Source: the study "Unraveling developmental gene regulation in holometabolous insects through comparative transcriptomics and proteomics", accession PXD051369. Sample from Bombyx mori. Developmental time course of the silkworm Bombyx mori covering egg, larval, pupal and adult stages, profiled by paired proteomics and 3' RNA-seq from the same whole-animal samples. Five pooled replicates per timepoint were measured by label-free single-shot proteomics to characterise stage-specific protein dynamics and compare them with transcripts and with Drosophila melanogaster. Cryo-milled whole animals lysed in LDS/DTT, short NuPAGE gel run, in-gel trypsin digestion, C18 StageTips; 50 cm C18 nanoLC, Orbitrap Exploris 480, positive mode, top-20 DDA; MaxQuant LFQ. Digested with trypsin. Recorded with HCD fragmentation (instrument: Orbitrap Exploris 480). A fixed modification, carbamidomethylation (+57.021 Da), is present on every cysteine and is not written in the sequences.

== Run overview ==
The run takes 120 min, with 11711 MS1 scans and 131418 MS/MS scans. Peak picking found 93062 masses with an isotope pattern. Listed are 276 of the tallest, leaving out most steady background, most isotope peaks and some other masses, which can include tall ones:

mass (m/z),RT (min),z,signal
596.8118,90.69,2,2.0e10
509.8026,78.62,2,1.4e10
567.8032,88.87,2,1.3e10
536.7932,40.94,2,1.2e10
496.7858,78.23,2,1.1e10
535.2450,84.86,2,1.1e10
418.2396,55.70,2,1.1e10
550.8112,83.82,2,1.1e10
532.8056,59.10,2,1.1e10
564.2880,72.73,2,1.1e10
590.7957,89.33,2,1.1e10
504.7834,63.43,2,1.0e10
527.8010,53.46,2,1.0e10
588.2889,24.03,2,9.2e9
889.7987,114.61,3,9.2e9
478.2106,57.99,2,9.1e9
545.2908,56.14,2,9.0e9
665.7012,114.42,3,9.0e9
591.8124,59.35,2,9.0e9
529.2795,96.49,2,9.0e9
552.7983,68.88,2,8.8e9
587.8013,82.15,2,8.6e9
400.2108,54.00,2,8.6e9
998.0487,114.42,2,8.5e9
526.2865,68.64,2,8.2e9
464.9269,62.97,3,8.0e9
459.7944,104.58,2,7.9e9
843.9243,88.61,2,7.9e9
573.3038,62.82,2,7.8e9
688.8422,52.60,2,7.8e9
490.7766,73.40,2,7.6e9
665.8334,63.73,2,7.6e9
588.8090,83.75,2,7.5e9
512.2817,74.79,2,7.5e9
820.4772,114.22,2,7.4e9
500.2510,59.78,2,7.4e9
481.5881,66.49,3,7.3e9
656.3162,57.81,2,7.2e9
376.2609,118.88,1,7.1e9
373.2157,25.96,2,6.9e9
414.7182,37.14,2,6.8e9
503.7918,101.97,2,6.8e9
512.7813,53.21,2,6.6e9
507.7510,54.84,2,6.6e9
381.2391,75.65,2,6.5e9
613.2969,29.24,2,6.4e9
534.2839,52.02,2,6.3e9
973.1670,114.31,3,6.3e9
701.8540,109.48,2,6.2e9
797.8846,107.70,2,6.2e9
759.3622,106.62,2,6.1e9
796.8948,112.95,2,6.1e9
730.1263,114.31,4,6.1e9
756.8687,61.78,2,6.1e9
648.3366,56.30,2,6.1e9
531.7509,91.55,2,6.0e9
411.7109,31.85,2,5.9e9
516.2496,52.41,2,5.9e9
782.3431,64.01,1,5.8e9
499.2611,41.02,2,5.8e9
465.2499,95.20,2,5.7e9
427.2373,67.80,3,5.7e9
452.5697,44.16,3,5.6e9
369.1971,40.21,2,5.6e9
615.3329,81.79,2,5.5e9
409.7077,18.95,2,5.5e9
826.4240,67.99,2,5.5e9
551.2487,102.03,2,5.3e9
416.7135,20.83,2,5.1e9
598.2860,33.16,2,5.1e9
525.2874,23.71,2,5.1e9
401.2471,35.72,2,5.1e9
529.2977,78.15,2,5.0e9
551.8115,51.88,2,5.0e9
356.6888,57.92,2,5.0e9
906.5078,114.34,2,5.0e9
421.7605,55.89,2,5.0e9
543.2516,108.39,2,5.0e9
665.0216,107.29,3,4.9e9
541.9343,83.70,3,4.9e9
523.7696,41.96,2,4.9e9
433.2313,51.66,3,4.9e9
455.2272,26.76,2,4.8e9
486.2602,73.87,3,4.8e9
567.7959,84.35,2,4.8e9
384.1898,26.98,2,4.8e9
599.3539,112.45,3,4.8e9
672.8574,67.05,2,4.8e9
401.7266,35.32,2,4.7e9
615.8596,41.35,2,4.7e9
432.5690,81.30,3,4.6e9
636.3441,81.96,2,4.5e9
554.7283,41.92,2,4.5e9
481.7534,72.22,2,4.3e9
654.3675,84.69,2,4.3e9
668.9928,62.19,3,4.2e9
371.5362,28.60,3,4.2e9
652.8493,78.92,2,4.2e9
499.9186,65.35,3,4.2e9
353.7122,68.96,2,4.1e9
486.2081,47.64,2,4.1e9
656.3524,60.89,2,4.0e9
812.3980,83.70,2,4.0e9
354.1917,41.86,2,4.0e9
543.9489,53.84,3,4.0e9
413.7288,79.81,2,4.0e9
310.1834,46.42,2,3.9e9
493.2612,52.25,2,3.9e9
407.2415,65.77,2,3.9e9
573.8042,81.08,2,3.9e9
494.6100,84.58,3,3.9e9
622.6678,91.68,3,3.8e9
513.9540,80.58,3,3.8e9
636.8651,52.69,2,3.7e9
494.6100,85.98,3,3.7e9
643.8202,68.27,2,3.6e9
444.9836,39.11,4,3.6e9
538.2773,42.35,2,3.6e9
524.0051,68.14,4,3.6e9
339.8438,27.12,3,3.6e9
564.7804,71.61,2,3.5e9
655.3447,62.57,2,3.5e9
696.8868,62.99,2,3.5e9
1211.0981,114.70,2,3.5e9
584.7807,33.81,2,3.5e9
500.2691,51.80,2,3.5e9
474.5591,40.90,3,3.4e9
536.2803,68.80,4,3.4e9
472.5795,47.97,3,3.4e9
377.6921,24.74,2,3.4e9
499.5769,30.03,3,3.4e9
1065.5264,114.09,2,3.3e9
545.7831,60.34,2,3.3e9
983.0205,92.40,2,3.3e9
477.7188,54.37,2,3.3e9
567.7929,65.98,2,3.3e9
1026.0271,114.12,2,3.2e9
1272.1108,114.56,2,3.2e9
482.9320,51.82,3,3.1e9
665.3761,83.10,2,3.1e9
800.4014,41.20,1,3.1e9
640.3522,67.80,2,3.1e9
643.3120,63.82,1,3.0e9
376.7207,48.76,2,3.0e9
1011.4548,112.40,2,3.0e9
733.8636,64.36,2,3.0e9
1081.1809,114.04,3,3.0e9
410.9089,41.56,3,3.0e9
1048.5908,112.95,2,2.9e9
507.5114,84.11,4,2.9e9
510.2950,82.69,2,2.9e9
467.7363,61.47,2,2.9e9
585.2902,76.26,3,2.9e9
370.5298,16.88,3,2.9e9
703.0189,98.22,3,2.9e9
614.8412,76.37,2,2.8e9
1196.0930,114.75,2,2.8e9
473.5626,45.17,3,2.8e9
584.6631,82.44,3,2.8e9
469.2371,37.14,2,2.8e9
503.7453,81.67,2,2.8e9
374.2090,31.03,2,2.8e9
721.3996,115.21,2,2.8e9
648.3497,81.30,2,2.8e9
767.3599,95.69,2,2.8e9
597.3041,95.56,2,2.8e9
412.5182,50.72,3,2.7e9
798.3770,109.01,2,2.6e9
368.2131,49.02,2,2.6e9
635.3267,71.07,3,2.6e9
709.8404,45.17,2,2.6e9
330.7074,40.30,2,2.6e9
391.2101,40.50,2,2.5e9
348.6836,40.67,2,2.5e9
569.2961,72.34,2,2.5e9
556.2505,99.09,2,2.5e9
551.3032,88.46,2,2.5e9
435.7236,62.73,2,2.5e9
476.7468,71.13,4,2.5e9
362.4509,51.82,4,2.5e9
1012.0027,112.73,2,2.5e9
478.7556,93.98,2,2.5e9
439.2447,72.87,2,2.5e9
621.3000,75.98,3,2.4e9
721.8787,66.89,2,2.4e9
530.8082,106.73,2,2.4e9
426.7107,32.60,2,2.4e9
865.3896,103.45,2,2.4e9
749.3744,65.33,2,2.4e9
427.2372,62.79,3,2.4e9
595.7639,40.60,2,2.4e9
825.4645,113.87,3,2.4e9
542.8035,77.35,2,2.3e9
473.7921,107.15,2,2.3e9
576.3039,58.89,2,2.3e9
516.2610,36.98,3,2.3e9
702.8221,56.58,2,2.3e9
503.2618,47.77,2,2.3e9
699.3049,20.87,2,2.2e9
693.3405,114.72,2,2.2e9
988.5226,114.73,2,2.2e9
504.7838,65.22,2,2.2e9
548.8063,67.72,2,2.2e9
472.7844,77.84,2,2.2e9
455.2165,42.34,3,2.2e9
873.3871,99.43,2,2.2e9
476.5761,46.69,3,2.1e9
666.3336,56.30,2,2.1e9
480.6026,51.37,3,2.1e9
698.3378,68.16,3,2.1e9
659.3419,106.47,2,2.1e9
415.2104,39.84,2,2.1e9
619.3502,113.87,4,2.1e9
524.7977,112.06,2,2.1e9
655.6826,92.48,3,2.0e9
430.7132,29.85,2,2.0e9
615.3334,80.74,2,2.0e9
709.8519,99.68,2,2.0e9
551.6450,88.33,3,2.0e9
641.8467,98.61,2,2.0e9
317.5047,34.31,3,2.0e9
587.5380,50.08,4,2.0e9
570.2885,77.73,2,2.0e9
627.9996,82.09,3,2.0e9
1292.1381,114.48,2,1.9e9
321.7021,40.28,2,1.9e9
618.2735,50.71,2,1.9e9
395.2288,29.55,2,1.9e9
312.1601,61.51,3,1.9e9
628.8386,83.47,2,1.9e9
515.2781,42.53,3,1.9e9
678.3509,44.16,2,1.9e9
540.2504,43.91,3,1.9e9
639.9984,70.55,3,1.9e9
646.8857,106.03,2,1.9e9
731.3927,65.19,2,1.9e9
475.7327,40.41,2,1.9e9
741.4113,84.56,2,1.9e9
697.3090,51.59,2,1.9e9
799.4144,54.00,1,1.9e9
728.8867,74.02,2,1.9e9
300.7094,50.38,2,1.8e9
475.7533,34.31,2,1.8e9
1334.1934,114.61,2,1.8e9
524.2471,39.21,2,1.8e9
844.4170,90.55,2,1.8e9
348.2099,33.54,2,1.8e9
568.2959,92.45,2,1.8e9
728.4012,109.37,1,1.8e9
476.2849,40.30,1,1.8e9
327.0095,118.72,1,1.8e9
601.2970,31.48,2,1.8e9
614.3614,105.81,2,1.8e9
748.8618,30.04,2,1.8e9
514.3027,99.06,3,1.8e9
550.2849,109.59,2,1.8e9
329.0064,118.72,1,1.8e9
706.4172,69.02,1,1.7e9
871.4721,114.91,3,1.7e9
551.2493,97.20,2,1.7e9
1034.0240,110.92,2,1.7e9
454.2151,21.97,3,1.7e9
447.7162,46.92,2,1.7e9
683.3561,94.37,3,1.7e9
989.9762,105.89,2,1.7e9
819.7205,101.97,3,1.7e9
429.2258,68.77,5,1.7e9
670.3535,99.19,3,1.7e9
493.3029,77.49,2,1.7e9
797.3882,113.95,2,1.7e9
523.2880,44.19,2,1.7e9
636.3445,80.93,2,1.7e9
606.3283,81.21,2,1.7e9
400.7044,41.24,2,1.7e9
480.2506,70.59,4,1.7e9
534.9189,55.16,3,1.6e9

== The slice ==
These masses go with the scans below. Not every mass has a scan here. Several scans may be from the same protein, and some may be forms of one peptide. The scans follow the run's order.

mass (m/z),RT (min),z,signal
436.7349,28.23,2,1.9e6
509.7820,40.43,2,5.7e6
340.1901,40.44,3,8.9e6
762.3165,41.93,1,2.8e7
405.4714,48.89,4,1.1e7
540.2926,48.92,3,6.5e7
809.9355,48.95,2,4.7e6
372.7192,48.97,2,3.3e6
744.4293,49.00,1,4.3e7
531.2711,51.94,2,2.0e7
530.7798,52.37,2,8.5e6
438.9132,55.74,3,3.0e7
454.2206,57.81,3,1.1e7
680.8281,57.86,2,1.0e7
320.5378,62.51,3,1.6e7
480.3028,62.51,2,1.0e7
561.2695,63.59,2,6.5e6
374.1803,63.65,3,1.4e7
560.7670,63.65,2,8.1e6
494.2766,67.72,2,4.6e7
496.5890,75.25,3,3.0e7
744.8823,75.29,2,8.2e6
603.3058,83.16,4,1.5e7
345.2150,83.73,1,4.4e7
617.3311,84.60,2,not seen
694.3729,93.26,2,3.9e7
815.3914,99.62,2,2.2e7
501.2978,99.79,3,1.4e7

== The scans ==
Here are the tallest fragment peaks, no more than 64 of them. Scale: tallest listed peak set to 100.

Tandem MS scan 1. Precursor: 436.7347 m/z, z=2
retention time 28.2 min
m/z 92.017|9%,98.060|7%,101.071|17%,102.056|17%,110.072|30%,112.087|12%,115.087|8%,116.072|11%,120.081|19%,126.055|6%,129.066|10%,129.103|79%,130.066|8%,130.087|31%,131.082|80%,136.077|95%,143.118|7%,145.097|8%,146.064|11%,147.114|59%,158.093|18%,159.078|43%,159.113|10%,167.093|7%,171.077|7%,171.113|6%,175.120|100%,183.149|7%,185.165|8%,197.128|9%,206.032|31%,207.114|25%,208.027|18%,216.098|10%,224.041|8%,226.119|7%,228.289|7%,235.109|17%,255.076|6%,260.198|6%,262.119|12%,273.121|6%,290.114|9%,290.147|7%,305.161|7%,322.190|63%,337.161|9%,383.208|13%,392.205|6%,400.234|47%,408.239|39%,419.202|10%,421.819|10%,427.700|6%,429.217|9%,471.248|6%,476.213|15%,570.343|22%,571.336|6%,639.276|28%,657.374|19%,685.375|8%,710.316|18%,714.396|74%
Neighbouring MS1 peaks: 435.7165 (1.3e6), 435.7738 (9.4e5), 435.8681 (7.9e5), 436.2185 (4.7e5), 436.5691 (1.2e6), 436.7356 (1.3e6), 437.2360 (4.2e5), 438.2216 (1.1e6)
Interpretation: SAGSGLPQR
Probability correct: 98%
Could also be: none found
Peak assignments: 175.120 (y1), 131.082 (a2), 714.396 (y7), 400.234 (y3), 159.078 (b2), 570.343 (y5), 657.374 (y6), 158.093 (y1-NH3), 101.071 (imm Q), 383.208 (y3-NH3), 112.087 (imm R-NH3), 216.098 (b3), 273.121 (AGSG internal)

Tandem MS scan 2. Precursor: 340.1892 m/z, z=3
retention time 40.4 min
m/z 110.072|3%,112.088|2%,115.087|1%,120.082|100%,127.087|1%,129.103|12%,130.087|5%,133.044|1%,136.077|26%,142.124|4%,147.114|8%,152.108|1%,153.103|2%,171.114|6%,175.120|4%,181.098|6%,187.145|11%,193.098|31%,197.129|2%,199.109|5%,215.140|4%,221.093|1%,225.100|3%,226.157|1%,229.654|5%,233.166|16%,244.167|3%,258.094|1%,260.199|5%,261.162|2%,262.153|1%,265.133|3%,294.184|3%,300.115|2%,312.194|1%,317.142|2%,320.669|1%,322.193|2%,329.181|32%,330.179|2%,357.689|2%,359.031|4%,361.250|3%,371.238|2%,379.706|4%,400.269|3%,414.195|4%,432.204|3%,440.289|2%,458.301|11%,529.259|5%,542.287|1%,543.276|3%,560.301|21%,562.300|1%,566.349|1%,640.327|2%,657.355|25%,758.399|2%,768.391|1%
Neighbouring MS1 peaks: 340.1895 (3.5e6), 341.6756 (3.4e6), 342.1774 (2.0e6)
Interpretation: FITPCRPK
Probability correct: 99%
Could also be: none found
Peak assignments: 120.082 (imm F), 329.181 (y5^2), 657.355 (y5), 560.301 (y4), 233.166 (a2), 129.103 (y1-H2O), 187.145 (IT-CO internal), 147.114 (y1), 181.098 (TP-H2O internal), 171.114 (TP-CO internal), 199.109 (TP internal), 130.087 (y1-NH3), 379.706 (y6^2), 414.195 (PCR internal), 215.140 (IT internal), 400.269 (y3), 244.167 (y2), 543.276 (y4-NH3), 294.184 (ITP-H2O internal), 758.399 (y6), 112.088 (imm R-NH3), 640.327 (y5-NH3), 317.142 (CR internal), 197.129 (IT-H2O internal), 261.162 (b2), 320.669 (y5-NH3^2), 542.287 (y4-H2O), 258.094 (PC internal), 226.157 (y2-H2O), 133.044 (imm C(cam)), 312.194 (ITP internal)

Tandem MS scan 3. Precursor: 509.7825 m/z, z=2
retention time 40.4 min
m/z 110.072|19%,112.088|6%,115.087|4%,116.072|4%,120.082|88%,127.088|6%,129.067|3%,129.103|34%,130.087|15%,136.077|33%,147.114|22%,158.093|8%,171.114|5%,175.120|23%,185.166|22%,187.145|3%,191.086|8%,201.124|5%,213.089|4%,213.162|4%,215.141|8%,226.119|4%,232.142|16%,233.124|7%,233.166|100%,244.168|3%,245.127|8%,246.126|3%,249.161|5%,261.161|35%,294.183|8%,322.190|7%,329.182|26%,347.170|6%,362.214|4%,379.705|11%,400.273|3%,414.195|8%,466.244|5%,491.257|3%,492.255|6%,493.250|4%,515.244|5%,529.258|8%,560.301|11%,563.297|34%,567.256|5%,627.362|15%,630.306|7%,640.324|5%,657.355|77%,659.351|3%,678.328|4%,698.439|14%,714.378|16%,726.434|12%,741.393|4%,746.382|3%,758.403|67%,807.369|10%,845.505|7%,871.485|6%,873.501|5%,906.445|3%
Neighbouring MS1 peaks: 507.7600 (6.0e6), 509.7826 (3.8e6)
Same neutral mass as scan 2, at another charge and at about the same time. Recurring here: scan 2's y1, y2, y3, y4, y5, y5^2, y6 and y6^2.
Interpretation: FITPCRPK
Probability correct: 99%
Could also be: none found
Peak assignments: 233.166 (a2), 120.082 (imm F), 657.355 (y5), 758.403 (y6), 261.161 (b2), 129.103 (y1-H2O), 329.182 (y5^2), 147.114 (y1), 130.087 (y1-NH3), 560.301 (y4), 379.705 (y6^2), 414.195 (PCR internal), 215.141 (IT internal), 871.485 (y7), 112.088 (imm R-NH3), 515.244 (TPCR internal), 640.324 (y5-NH3), 362.214 (b3), 400.273 (y3), 187.145 (IT-CO internal), 244.168 (y2)

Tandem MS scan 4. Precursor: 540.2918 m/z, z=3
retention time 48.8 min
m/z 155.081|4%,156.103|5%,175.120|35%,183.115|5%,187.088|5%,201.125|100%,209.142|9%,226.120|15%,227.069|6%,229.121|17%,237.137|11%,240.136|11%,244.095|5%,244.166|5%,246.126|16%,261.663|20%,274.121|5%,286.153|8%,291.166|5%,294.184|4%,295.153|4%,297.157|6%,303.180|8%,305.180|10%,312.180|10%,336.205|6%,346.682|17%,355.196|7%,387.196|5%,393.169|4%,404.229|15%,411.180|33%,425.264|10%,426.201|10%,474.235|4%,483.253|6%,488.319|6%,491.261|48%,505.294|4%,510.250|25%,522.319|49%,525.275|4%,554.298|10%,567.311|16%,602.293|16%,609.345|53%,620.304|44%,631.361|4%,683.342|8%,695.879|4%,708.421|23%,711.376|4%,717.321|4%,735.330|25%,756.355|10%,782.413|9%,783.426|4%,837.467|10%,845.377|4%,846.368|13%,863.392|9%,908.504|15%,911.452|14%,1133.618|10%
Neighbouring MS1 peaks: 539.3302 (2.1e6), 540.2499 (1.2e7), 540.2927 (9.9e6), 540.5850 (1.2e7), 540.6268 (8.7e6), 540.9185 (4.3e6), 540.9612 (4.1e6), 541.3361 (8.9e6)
Interpretation: DIEKPQAEVSPIHR
Probability correct: 99%
Could also be: none found
Peak assignments: 201.125 (a2), 609.345 (y5), 522.319 (y4), 175.120 (y1), 708.421 (y6), 261.663 (y4^2), 229.121 (b2), 567.311 (y10^2), 908.504 (y8), 226.120 (PQ internal), 911.452 (b8), 312.180 (y2), 837.467 (y7), 425.264 (y3), 426.201 (PQAE internal), 1133.618 (y10), 305.180 (y5^2), 782.413 (b7), 297.157 (PQA internal), 295.153 (y2-NH3), 711.376 (b6), 505.294 (y4-NH3), 695.879 (y12^2), 631.361 (y11^2), 525.275 (PQAEV internal)
Probably co-isolated: SWHVVM(ox)QDESTQR [z=3] - 274.121 (b2), 303.180 (y2), 404.229 (y3), 411.180 (b3), 491.261 (y4), 510.250 (b4), 620.304 (y5), 735.330 (y6), 756.355 (b6), 863.392 (y7)

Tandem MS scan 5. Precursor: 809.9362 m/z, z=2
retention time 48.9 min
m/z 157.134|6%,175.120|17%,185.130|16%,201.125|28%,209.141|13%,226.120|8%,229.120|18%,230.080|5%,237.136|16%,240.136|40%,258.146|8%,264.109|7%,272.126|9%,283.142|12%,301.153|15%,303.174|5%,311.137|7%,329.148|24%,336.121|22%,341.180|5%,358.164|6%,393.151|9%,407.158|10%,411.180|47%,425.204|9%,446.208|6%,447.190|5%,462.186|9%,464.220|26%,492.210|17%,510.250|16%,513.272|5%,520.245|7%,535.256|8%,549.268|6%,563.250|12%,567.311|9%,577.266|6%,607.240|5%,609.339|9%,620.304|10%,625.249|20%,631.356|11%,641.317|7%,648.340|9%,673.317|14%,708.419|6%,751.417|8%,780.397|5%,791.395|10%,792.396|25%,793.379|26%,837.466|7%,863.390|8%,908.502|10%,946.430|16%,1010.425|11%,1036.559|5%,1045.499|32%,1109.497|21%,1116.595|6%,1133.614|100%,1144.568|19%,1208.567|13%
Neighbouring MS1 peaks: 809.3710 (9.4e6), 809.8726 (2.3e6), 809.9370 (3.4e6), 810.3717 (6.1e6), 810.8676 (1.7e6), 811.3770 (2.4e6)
The same neutral mass as scan 4, at another charge and at about the same time. Shared peaks include that scan's b2, y1, y6, y7, y8, y10, y10^2 and y11^2.
Interpretation: DIEKPQAEVSPIHR
Probability correct: 99%
Could also be: none found
Peak assignments: 1133.614 (y10), 201.125 (a2), 329.148 (QAE internal), 229.120 (b2), 175.120 (y1), 631.356 (y11^2), 908.502 (y8), 567.311 (y10^2), 837.466 (y7), 311.137 (QAE-H2O internal), 358.164 (b3), 1116.595 (y10-NH3), 708.419 (y6), 1036.559 (y9)
Probably co-isolated: SWHVVM(ox)QDESTQR [z=2] - 411.180 (b3), 510.250 (b4), 620.304 (y5), 863.390 (y7), 1010.425 (y8), 1109.497 (y9), 1208.567 (y10)

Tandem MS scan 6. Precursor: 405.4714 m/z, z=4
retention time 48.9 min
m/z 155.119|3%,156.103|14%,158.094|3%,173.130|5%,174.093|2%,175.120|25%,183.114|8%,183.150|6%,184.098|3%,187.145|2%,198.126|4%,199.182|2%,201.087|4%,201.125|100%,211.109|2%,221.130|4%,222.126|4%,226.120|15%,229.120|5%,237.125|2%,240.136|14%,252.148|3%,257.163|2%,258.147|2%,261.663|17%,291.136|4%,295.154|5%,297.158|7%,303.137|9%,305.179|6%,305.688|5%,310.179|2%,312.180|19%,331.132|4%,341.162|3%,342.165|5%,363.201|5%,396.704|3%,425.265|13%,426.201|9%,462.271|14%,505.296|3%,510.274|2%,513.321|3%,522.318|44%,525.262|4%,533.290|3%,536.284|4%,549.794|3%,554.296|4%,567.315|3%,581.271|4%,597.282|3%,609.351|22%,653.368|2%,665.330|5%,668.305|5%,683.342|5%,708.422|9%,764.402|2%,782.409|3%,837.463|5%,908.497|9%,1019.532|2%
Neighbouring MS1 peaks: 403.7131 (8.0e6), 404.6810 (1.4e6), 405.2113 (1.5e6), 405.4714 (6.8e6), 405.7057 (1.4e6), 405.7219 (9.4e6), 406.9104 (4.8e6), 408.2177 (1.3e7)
The same neutral mass as scan 5, in a different charge state and at about the same time. Recurring here: scan 5's b2, y1, y6, y7, y8 and y10^2.
Interpretation: DIEKPQAEVSPIHR
Probability correct: 99%
Could also be: none found
Peak assignments: 201.125 (a2), 522.318 (y4), 175.120 (y1), 609.351 (y5), 312.180 (y2), 261.663 (y4^2), 226.120 (PQ internal), 240.136 (EK-H2O internal), 425.265 (y3), 708.422 (y6), 908.497 (y8), 426.201 (PQAE internal), 297.158 (PQA internal), 305.179 (y5^2), 837.463 (y7), 229.120 (b2), 295.154 (y2-NH3), 198.126 (PQ-CO internal), 201.087 (AE internal), 567.315 (y10^2), 158.094 (y1-NH3), 505.296 (y4-NH3), 782.409 (b7), 764.402 (b7-H2O), 510.274 (y9-NH3^2), 211.109 (b2-H2O), 258.147 (EK internal), 1019.532 (y9-NH3)

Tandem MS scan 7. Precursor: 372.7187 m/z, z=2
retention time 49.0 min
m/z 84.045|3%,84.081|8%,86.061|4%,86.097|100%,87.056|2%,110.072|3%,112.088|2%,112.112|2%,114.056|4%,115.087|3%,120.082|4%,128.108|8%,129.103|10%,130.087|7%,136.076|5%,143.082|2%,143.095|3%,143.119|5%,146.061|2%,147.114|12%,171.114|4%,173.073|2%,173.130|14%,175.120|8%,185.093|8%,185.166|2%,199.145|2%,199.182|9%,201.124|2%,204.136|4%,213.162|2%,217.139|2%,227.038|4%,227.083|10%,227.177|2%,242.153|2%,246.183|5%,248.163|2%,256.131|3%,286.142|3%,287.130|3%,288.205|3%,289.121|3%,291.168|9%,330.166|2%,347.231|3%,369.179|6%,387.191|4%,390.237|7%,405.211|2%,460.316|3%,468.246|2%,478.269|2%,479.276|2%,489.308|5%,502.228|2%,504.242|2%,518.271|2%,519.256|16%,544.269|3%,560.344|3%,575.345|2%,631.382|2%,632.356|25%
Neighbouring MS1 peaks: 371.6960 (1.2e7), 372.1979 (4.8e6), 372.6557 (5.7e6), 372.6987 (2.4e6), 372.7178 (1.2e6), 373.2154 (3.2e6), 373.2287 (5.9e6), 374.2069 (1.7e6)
Interpretation: (ac)-AAAVVSGK
Probability correct: 99%
Could also be: none found
Peak assignments: 147.114 (y1), 129.103 (y1-H2O), 291.168 (y3), 185.093 (b2), 84.081 (imm K-NH3), 130.087 (y1-NH3), 390.237 (y4), 489.308 (y5), 114.056 (b1), 86.061 (a1), 204.136 (y2), 560.344 (y6), 256.131 (b3), 631.382 (y7)

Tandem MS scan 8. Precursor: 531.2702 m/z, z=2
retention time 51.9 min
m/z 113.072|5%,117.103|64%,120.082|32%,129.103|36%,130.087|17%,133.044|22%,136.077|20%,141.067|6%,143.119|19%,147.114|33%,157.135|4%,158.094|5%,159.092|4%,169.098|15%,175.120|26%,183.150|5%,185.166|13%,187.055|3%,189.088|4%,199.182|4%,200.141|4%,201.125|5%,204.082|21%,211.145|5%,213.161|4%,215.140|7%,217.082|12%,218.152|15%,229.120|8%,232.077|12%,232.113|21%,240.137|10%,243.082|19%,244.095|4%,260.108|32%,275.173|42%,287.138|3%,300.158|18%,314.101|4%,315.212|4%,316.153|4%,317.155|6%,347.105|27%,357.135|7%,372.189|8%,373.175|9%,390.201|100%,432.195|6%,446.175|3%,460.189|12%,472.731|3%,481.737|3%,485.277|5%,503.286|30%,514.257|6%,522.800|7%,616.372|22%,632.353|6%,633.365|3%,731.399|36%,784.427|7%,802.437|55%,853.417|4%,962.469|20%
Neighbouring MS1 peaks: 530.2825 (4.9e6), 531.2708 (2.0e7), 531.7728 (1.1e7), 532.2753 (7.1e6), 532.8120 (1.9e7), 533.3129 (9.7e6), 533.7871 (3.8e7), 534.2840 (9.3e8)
Interpretation: VCADLIN(deam)GAK
Probability correct: 99%
Could also be: none found
Peak assignments: 390.201 (y4), 802.437 (y8), 275.173 (y3), 129.103 (y1-H2O), 731.399 (y7), 147.114 (y1), 260.108 (b2), 503.286 (y5), 347.105 (CAD internal), 133.044 (imm C(cam)), 616.372 (y6), 204.082 (CA-CO internal), 232.113 (a2), 962.469 (y9), 300.158 (ADL internal), 130.087 (y1-NH3), 218.152 (y2), 460.189 (CADL internal), 232.077 (CA internal), 373.175 (y4-NH3), 229.120 (DL internal), 372.189 (y4-H2O), 784.427 (y8-H2O), 201.125 (y2-NH3), 244.095 (N(deam)GA internal), 200.141 (y2-H2O), 481.737 (y9^2), 472.731 (y9-H2O^2), 446.175 (b4)

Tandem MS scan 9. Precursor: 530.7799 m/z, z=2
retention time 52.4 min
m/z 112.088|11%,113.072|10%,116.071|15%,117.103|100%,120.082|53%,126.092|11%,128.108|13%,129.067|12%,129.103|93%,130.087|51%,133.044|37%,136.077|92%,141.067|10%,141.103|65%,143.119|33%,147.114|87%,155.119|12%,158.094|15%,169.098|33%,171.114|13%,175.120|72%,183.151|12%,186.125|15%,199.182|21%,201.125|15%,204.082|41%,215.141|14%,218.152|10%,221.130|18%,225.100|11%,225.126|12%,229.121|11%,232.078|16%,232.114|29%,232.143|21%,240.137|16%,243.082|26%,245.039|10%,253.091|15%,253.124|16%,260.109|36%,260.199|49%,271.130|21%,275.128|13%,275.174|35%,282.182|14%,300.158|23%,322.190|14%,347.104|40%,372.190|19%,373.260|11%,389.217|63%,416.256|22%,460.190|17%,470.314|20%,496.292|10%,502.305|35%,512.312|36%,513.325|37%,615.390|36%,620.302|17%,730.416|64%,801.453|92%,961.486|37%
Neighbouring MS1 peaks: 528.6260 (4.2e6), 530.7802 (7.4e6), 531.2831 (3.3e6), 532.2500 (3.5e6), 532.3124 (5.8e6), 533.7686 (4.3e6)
Compared with scan 8, the neutral mass is about 0.98 Da lighter. Recurring here: that scan's b2, y1, y2 and y3. Shifted by that mass: that scan's y4 to 389.217, y5 to 502.305, y6 to 615.390, y7 to 730.416, y8 to 801.453.
Interpretation: VCADLINGAK
Probability correct: 99%
Could also be: none found
Peak assignments: 129.103 (y1-H2O), 801.453 (y8), 147.114 (y1), 730.416 (y7), 389.217 (y4), 130.087 (y1-NH3), 347.104 (CAD internal), 961.486 (y9), 133.044 (imm C(cam)), 260.109 (b2), 615.390 (y6), 502.305 (y5), 275.174 (y3), 232.114 (a2), 300.158 (ADL internal), 372.190 (y4-NH3), 460.190 (CADL internal), 201.125 (y2-NH3), 218.152 (y2)

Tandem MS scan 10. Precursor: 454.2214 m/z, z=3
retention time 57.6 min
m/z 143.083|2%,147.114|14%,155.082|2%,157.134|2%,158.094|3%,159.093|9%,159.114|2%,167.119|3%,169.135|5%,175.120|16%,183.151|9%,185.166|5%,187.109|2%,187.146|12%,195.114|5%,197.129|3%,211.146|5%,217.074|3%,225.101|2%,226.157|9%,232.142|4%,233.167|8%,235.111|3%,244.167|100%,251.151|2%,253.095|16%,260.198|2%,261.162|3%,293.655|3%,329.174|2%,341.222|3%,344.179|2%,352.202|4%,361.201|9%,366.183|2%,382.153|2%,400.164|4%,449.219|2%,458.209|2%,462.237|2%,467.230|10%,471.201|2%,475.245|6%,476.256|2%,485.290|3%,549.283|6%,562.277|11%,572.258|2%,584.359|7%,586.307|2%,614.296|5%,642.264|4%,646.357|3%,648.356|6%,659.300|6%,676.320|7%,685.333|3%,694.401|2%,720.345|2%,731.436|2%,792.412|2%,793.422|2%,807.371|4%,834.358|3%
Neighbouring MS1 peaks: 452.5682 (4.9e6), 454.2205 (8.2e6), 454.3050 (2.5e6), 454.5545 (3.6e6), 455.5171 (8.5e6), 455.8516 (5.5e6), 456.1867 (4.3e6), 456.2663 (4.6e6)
Interpretation: TIHDFANSNWR
Probability correct: 99%
Could also be: none found
Peak assignments: 175.120 (y1), 187.146 (a2), 562.277 (y4), 467.230 (b4), 159.093 (imm W), 361.201 (y2), 676.320 (y5), 475.245 (y3), 659.300 (y5-NH3), 614.296 (b5), 400.164 (HDF internal), 352.202 (b3), 158.094 (y1-NH3), 197.129 (b2-H2O), 685.333 (b6), 344.179 (y2-NH3), 586.307 (a5), 471.201 (HDFA internal), 366.183 (IHD internal), 449.219 (b4-H2O)

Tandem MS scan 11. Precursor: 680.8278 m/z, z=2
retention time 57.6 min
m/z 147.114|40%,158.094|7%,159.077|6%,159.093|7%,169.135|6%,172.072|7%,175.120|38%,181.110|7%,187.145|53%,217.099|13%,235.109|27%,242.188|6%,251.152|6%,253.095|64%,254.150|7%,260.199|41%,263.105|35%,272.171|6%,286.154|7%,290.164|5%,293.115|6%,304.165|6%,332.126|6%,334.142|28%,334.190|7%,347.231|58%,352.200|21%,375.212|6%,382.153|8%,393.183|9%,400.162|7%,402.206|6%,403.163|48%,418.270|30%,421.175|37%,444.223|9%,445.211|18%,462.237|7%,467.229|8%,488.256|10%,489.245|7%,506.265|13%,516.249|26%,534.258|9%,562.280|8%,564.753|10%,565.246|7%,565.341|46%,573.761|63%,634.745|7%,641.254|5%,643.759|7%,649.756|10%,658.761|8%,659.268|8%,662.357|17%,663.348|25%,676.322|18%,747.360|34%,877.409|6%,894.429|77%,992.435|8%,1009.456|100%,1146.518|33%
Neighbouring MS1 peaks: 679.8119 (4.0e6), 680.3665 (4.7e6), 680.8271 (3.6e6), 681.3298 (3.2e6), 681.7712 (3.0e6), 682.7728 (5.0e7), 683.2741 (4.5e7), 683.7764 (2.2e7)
The same neutral mass as scan 10, at another charge and at about the same time. Recurring here: that scan's b3, b4, y1, y4 and y5.
Interpretation: TIHDFANSNWR
Probability correct: 99%
Could also be: none found
Peak assignments: 1009.456 (y8), 894.429 (y7), 573.761 (y9^2), 187.145 (a2), 175.120 (y1), 747.360 (y6), 1146.518 (y9), 334.142 (DFA internal), 352.200 (b3), 676.322 (y5), 564.753 (y9-H2O^2), 467.229 (b4), 562.280 (y4), 992.435 (y8-NH3), 565.246 (y9-NH3^2), 400.162 (HDF internal), 159.093 (imm W), 334.190 (b3-H2O), 158.094 (y1-NH3), 877.409 (y7-NH3)

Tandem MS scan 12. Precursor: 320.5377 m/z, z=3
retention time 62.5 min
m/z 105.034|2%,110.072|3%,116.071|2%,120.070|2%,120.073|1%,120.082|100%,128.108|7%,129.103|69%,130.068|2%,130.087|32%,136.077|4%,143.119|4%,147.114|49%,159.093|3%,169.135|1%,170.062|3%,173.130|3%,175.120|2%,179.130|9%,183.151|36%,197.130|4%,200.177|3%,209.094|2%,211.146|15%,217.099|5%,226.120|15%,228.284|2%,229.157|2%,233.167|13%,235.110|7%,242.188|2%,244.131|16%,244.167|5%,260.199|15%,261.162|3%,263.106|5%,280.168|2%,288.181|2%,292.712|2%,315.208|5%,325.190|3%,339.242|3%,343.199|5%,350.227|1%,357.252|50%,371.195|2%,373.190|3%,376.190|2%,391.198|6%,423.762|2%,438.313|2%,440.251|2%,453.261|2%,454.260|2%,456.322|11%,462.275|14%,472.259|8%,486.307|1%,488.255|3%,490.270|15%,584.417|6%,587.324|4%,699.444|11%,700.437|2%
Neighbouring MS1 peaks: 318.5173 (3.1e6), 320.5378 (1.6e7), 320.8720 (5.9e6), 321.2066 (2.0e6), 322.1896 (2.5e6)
Interpretation: LFDKVPIK
Probability correct: 99%
Could also be: none found
Peak assignments: 120.082 (imm F), 129.103 (y1-H2O), 357.252 (y3), 147.114 (y1), 183.151 (PI-CO internal), 130.087 (y1-NH3), 244.131 (b4-NH3^2), 490.270 (FDKV internal), 211.146 (PI internal), 260.199 (y2), 233.167 (a2), 699.444 (y6), 456.322 (y4), 179.130 (y3^2), 235.110 (FD-CO internal), 584.417 (y5), 391.198 (FDK internal), 343.199 (DKV internal), 263.106 (FD internal), 197.130 (VP internal), 339.242 (y3-H2O), 261.162 (b2), 423.762 (y7^2), 292.712 (y5^2), 242.188 (y2-H2O), 376.190 (b3), 438.313 (y4-H2O), 440.251 (DKVP internal), 169.135 (VP-CO internal), 350.227 (y6^2)

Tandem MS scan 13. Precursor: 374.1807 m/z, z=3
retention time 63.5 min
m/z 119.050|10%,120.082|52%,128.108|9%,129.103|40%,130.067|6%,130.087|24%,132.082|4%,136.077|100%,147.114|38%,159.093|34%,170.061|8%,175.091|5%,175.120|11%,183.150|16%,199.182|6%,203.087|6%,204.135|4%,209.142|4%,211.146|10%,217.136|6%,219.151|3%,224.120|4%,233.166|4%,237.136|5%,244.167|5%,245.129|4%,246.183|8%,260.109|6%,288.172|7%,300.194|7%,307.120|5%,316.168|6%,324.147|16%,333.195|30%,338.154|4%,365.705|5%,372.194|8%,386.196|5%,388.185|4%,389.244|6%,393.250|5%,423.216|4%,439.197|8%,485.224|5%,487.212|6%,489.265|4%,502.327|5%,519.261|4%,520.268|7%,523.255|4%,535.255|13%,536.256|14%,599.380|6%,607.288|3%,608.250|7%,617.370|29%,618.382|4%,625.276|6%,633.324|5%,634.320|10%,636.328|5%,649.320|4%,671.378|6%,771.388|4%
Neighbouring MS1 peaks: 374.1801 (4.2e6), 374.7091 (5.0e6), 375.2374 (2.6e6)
Interpretation: YWHVSDWK
Probability correct: 99%
Could also be: none found
Peak assignments: 136.077 (imm Y), 129.103 (y1-H2O), 147.114 (y1), 159.093 (imm W), 333.195 (y2), 130.087 (y1-NH3), 535.255 (y4), 634.320 (y5), 439.197 (HVSD internal), 487.212 (b3), 316.168 (y2-NH3), 386.196 (y6^2), 771.388 (y6), 423.216 (WHV internal)

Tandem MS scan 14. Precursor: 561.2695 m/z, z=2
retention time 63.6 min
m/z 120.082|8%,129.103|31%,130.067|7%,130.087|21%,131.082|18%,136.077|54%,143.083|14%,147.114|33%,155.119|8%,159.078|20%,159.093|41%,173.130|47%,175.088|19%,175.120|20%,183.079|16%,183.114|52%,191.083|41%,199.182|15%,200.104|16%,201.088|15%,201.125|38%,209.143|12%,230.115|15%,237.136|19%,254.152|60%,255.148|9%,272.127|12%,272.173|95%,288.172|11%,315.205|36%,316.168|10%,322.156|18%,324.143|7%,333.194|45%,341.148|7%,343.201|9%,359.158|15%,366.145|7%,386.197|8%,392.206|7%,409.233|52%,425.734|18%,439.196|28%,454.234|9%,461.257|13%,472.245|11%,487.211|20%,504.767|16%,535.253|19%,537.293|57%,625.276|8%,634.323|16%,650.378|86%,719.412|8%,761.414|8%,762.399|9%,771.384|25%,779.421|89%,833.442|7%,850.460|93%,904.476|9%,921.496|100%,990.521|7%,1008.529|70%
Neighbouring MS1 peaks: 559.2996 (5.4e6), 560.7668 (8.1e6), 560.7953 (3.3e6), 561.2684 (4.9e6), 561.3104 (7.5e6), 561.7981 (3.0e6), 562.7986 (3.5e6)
Interpretation: YWHVSDWK with an M+1 precursor
Probability correct: 80%
Could also be: another sequence or form (prob. 20%)
Peak assignments: 136.077 (imm Y), 333.194 (y2), 159.093 (imm W), 147.114 (y1), 129.103 (y1-H2O), 771.384 (y6), 130.087 (y1-NH3), 487.211 (b3), 535.253 (y4), 322.156 (a2), 634.323 (y5), 316.168 (y2-NH3), 386.197 (y6^2)

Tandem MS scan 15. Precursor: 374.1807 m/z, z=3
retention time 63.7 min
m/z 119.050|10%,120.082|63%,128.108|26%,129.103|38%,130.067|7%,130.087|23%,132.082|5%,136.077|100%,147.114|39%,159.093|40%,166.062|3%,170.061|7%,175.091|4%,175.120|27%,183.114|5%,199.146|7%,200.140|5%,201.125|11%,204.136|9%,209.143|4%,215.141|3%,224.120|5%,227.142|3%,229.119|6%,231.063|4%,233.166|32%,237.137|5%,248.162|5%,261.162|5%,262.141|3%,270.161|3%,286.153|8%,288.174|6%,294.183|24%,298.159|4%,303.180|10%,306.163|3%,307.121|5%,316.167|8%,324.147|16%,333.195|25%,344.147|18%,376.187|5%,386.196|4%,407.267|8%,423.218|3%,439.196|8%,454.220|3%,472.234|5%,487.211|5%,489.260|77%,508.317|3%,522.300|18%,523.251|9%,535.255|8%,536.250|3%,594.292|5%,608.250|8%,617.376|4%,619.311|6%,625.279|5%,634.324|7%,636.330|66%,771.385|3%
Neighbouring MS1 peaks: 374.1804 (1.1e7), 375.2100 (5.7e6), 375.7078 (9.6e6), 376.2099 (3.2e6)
Same precursor as scan 13 and at about the same time. The peaks in common include that scan's b3, y1, y2, y4, y5, y6 and y6^2.
Interpretation: YWHVSDWK
Probability correct: 99%
Could also be: none found
Peak assignments: 136.077 (imm Y), 159.093 (imm W), 147.114 (y1), 129.103 (y1-H2O), 333.195 (y2), 130.087 (y1-NH3), 535.255 (y4), 316.167 (y2-NH3), 439.196 (HVSD internal), 634.324 (y5), 487.211 (b3), 386.196 (y6^2), 771.385 (y6), 423.218 (WHV internal)

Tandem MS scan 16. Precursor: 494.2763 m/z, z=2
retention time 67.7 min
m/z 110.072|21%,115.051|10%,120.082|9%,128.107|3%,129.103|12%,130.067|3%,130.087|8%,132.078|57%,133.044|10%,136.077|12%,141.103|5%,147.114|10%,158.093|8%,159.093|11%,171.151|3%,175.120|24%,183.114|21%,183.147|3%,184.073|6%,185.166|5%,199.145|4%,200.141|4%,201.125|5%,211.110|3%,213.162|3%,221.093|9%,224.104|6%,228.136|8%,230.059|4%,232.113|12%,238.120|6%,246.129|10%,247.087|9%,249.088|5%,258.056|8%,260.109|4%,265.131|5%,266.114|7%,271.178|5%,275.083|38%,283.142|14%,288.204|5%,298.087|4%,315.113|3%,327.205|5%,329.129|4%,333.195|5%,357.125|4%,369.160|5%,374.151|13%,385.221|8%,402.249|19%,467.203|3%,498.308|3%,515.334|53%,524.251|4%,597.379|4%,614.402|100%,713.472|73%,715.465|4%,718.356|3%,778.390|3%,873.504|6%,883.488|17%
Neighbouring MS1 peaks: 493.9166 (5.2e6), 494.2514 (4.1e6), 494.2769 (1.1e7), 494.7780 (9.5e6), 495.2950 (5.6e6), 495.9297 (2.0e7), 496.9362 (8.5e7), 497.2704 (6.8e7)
Interpretation: NCVVLNLR
Probability correct: 99%
Could also be: none found
Peak assignments: 614.402 (y5), 713.472 (y6), 515.334 (y4), 275.083 (b2), 175.120 (y1), 402.249 (y3), 374.151 (b3), 232.113 (CV-CO internal), 133.044 (imm C(cam)), 247.087 (a2), 258.056 (b2-NH3), 158.093 (y1-NH3), 385.221 (y3-NH3), 228.136 (LN internal), 873.504 (y7), 271.178 (y2-NH3), 288.204 (y2), 185.166 (VL-CO internal), 327.205 (VLN internal), 357.125 (b3-NH3), 260.109 (CV internal), 199.145 (VV internal), 200.141 (LN-CO internal), 597.379 (y5-NH3), 171.151 (VV-CO internal), 498.308 (y4-NH3), 213.162 (VL internal)

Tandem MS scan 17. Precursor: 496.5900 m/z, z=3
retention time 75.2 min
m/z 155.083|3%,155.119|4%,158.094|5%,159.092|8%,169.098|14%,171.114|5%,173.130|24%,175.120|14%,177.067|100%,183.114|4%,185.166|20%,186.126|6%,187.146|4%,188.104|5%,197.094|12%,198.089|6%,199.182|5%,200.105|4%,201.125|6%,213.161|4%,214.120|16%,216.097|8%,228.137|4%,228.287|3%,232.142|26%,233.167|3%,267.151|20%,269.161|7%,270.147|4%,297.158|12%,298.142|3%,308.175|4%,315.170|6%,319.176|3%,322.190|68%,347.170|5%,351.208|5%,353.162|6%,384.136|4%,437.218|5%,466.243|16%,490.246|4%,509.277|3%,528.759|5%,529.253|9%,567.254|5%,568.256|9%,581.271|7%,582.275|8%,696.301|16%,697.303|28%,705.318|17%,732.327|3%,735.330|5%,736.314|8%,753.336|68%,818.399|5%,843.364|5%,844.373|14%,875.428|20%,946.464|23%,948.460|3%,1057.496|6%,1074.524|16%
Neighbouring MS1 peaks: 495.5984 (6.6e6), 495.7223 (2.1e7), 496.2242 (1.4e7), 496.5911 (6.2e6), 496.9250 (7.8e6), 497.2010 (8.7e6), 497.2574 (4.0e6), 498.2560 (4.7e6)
Interpretation: VNTVQAGLHMDFR
Probability correct: 99%
Could also be: none found
Peak assignments: 322.190 (y2), 946.464 (y8), 875.428 (y7), 705.318 (y5), 214.120 (b2), 1074.524 (y9), 175.120 (y1), 197.094 (b2-NH3), 297.158 (b3-H2O), 568.256 (y4), 529.253 (y9-NH3^2), 1057.496 (y9-NH3), 186.126 (a2), 315.170 (b3), 353.162 (y5^2), 437.218 (y3), 158.094 (y1-NH3), 528.759 (y9-H2O^2), 818.399 (y6), 384.136 (HMD internal), 308.175 (GLH internal), 298.142 (b3-NH3)

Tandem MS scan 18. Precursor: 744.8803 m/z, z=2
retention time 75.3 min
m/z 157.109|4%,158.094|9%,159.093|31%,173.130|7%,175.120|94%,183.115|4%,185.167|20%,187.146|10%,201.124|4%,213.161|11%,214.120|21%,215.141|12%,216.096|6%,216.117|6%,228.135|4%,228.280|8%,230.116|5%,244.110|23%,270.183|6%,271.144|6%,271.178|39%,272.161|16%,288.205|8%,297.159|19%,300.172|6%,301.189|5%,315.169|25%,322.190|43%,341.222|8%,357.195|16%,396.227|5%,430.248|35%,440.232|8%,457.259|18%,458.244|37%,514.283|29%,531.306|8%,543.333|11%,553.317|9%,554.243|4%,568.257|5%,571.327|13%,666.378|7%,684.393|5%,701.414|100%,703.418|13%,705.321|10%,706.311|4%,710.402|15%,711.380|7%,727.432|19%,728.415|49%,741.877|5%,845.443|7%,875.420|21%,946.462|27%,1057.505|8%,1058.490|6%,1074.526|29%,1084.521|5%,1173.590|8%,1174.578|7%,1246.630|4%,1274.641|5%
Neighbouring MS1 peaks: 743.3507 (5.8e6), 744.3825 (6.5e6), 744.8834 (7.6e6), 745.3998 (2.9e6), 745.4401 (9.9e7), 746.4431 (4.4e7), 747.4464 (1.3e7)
Interpretation: VNTVQAGLHMDFR with an M+1 precursor
Probability correct: 99%
Could also be: none found
Peak assignments: 175.120 (y1), 322.190 (y2), 1074.526 (y9), 946.462 (y8), 315.169 (b3), 214.120 (b2), 875.420 (y7), 297.159 (b3-H2O), 705.321 (y5), 158.094 (y1-NH3), 1057.505 (y9-NH3), 1173.590 (y10), 1274.641 (y11), 396.227 (b4-H2O), 568.257 (y4), 157.109 (y1-H2O)

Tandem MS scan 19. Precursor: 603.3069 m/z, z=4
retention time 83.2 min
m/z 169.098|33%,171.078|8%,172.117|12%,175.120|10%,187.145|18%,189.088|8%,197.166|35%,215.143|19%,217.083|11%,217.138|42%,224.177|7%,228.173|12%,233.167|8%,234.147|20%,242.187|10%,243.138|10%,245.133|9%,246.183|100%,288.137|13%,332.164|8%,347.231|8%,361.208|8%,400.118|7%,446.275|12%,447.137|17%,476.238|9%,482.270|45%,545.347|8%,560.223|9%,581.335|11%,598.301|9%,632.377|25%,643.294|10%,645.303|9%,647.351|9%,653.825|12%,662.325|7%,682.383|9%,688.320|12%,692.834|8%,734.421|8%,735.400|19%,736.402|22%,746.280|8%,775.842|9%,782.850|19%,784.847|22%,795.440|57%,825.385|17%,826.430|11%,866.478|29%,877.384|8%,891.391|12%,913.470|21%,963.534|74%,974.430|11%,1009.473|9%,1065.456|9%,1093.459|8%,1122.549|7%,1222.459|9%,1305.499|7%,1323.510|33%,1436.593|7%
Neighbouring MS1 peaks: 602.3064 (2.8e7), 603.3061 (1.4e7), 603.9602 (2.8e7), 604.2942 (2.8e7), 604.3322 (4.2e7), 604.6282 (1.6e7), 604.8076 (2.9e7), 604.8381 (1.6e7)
Interpretation: unassigned

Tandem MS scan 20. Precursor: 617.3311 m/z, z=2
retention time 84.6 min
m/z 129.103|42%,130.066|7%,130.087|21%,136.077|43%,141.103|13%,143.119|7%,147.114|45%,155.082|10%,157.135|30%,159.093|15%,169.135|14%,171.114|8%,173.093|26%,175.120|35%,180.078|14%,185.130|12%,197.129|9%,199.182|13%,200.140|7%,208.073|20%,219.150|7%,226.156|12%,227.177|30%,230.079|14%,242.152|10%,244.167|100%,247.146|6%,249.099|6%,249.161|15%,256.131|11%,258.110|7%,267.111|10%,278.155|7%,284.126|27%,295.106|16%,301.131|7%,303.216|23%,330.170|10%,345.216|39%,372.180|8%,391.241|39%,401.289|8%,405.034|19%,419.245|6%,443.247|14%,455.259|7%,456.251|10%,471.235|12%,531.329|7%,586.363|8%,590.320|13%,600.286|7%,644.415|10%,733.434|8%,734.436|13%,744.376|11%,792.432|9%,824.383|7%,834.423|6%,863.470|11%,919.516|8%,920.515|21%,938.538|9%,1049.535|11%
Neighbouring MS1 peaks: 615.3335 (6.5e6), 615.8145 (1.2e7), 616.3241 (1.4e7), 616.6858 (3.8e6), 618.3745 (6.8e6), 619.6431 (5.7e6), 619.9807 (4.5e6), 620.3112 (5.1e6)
Interpretation: ALGEAFADLAQK
Probability correct: 70%
Could also be: another sequence or form (prob. 30%)
Peak assignments: 147.114 (y1), 129.103 (y1-H2O), 157.135 (a2), 130.087 (y1-NH3), 185.130 (b2), 863.470 (y8), 1049.535 (y10), 242.152 (b3), 792.432 (y7)

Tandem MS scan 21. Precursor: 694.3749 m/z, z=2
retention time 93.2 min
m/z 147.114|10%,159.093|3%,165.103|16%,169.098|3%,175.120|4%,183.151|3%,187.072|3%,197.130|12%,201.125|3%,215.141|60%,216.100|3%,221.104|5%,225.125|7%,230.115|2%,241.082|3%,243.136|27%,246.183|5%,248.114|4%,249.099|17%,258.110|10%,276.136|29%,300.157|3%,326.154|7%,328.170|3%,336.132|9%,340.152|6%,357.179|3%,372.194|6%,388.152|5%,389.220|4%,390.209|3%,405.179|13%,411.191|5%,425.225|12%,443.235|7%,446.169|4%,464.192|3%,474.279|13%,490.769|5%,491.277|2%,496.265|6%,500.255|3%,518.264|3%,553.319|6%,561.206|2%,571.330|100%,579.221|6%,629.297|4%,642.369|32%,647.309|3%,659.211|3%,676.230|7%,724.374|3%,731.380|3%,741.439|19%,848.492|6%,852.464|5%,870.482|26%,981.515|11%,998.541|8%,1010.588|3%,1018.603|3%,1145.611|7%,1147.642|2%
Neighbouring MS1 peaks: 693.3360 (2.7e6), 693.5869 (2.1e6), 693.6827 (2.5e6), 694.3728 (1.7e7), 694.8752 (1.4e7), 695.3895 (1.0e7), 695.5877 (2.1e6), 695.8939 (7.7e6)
Interpretation: EIFQEVAPPMVK
Probability correct: 99%
Could also be: none found
Peak assignments: 571.330 (y5), 215.141 (a2), 642.369 (y6), 276.136 (FQ internal), 243.136 (b2), 870.482 (y8), 741.439 (y7), 474.279 (y4), 405.179 (FQE internal), 425.225 (PPMV internal), 981.515 (y9-NH3), 258.110 (QE internal), 147.114 (y1), 998.541 (y9), 1145.611 (y10), 225.125 (b2-H2O), 326.154 (PPM internal), 372.194 (b3-H2O), 246.183 (y2), 852.464 (y8-H2O), 490.769 (y9-H2O^2), 629.297 (b5-H2O), 389.220 (IFQ internal), 647.309 (b5), 300.157 (EVA internal), 500.255 (b4-H2O), 390.209 (b3), 518.264 (b4), 328.170 (PMV internal), 169.098 (AP internal), 357.179 (QEV internal), 230.115 (QE-CO internal)

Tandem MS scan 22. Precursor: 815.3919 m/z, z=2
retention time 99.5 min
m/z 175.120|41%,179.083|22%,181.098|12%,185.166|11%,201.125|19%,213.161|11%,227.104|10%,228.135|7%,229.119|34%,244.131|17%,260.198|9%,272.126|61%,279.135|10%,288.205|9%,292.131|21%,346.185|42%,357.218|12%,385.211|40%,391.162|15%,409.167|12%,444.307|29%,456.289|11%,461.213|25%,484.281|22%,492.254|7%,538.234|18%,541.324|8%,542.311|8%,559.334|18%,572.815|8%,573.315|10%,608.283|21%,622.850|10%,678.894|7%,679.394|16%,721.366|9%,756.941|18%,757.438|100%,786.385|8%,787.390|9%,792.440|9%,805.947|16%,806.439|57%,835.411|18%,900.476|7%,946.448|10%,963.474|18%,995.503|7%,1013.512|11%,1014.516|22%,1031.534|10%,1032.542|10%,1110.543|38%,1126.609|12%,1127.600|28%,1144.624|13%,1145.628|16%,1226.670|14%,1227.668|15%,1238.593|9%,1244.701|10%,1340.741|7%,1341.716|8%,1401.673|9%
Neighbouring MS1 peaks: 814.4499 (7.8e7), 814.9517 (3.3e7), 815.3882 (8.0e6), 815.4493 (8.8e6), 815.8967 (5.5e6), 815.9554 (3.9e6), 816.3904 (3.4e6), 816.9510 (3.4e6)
Interpretation: VEYQFQNLFN(deam)GNR
Probability correct: 98%
Could also be: none found
Peak assignments: 346.185 (y3), 175.120 (y1), 1110.543 (y9), 229.119 (b2), 461.213 (y4), 608.283 (y5), 201.125 (a2), 835.411 (y7), 963.474 (y8), 946.448 (y8-NH3), 1401.673 (y11), 1238.593 (y10), 721.366 (y6)

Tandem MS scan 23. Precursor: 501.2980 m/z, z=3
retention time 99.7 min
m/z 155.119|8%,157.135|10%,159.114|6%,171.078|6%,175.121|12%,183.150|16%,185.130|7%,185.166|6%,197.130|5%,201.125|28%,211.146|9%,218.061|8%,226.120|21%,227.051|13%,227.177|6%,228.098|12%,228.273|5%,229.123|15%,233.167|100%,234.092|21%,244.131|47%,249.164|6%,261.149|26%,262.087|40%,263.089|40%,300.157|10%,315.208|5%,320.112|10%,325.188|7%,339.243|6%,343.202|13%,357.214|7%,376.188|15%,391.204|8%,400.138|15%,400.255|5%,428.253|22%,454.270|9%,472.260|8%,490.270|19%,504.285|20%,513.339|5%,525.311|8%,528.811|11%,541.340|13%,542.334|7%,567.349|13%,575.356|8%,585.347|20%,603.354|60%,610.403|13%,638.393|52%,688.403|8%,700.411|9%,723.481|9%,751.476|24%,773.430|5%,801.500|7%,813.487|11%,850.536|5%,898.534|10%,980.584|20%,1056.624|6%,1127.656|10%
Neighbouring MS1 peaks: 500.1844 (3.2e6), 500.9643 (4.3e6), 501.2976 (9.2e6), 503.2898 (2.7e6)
Interpretation: LFDKVPIKDLALE with an M+1 precursor
Probability correct: 99%
Could also be: none found
Peak assignments: 233.167 (a2), 603.354 (b5), 638.393 (PIKDLA internal), 244.131 (b4-NH3^2), 261.149 (y2), 428.253 (KDLA internal), 585.347 (b10^2), 980.584 (y9-NH3), 504.285 (b4), 490.270 (FDKV internal), 376.188 (b3), 343.202 (DKV internal), 567.349 (PIKDL internal), 528.811 (b9^2), 813.487 (b7), 898.534 (y8), 300.157 (DLA internal), 700.411 (b6), 454.270 (PIKD internal), 575.356 (a5), 688.403 (y6), 357.214 (IKD internal), 1056.624 (b9), 339.243 (PIK internal)

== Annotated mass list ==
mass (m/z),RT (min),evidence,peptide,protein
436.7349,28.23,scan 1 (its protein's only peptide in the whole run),SAGSGLPQR,Uncharacterized protein (B7U2V3) (rests on one peptide)
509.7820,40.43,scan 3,FITPCRPK,Uncharacterized protein (Q402D2)
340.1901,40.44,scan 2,FITPCRPK,Uncharacterized protein (Q402D2)
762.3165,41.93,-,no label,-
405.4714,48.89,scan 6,DIEKPQAEVSPIHR,RpS20
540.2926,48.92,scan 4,DIEKPQAEVSPIHR,RpS20
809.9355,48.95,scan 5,DIEKPQAEVSPIHR,RpS20
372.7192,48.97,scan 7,(ac)-AAAVVSGK,RpS20
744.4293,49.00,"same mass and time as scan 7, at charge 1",(ac)-AAAVVSGK,RpS20
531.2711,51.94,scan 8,VCADLIN(deam)GAK,RpS20
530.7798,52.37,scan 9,VCADLINGAK,RpS20
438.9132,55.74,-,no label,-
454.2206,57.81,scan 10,TIHDFANSNWR,Uncharacterized protein (Q402D2)
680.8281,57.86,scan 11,TIHDFANSNWR,Uncharacterized protein (Q402D2)
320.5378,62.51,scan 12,LFDKVPIK,Uncharacterized protein (Q402D2)
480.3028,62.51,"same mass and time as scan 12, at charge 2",LFDKVPIK,Uncharacterized protein (Q402D2)
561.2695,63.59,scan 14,YWHVSDWK with an M+1 precursor (uncertain),"Uncharacterized protein (Q402D2), if the peptide is right"
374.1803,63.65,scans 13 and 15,YWHVSDWK,Uncharacterized protein (Q402D2)
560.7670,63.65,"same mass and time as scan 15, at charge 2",YWHVSDWK,Uncharacterized protein (Q402D2)
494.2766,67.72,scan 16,NCVVLNLR,Uncharacterized protein (Q402D2)
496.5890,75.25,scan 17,VNTVQAGLHMDFR,Uncharacterized protein (Q402D2)
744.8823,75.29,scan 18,VNTVQAGLHMDFR with an M+1 precursor,Uncharacterized protein (Q402D2)
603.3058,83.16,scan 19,no label,-
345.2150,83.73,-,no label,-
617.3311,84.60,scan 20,ALGEAFADLAQK (uncertain),"AH domain-containing protein (A0A8R2LW46), if the peptide is right"
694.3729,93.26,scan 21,EIFQEVAPPMVK,Uncharacterized protein (Q402D2)
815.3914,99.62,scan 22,VEYQFQNLFN(deam)GNR,Uncharacterized protein (Q402D2)
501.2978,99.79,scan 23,LFDKVPIKDLALE with an M+1 precursor,Uncharacterized protein (Q402D2)

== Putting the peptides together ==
- Scans 2, 3, 10, 11, 12, 13, 15, 16, 17, 18, 21, 22 and 23: 9 peptides of Uncharacterized protein (e96h0303, Q402D2). These scans cover residues 23-30, 66-78, 87-94, 156-163, 172-184, 189-211 and 224-236 of its 236 residues. Scan 14 may belong here too.
- Scans 4, 5, 6, 7, 8 and 9: 3 peptides of Small ribosomal subunit protein uS10 (RpS20, Q5UAM2). These scans cover residues 2-23 and 39-48 of its 123 residues.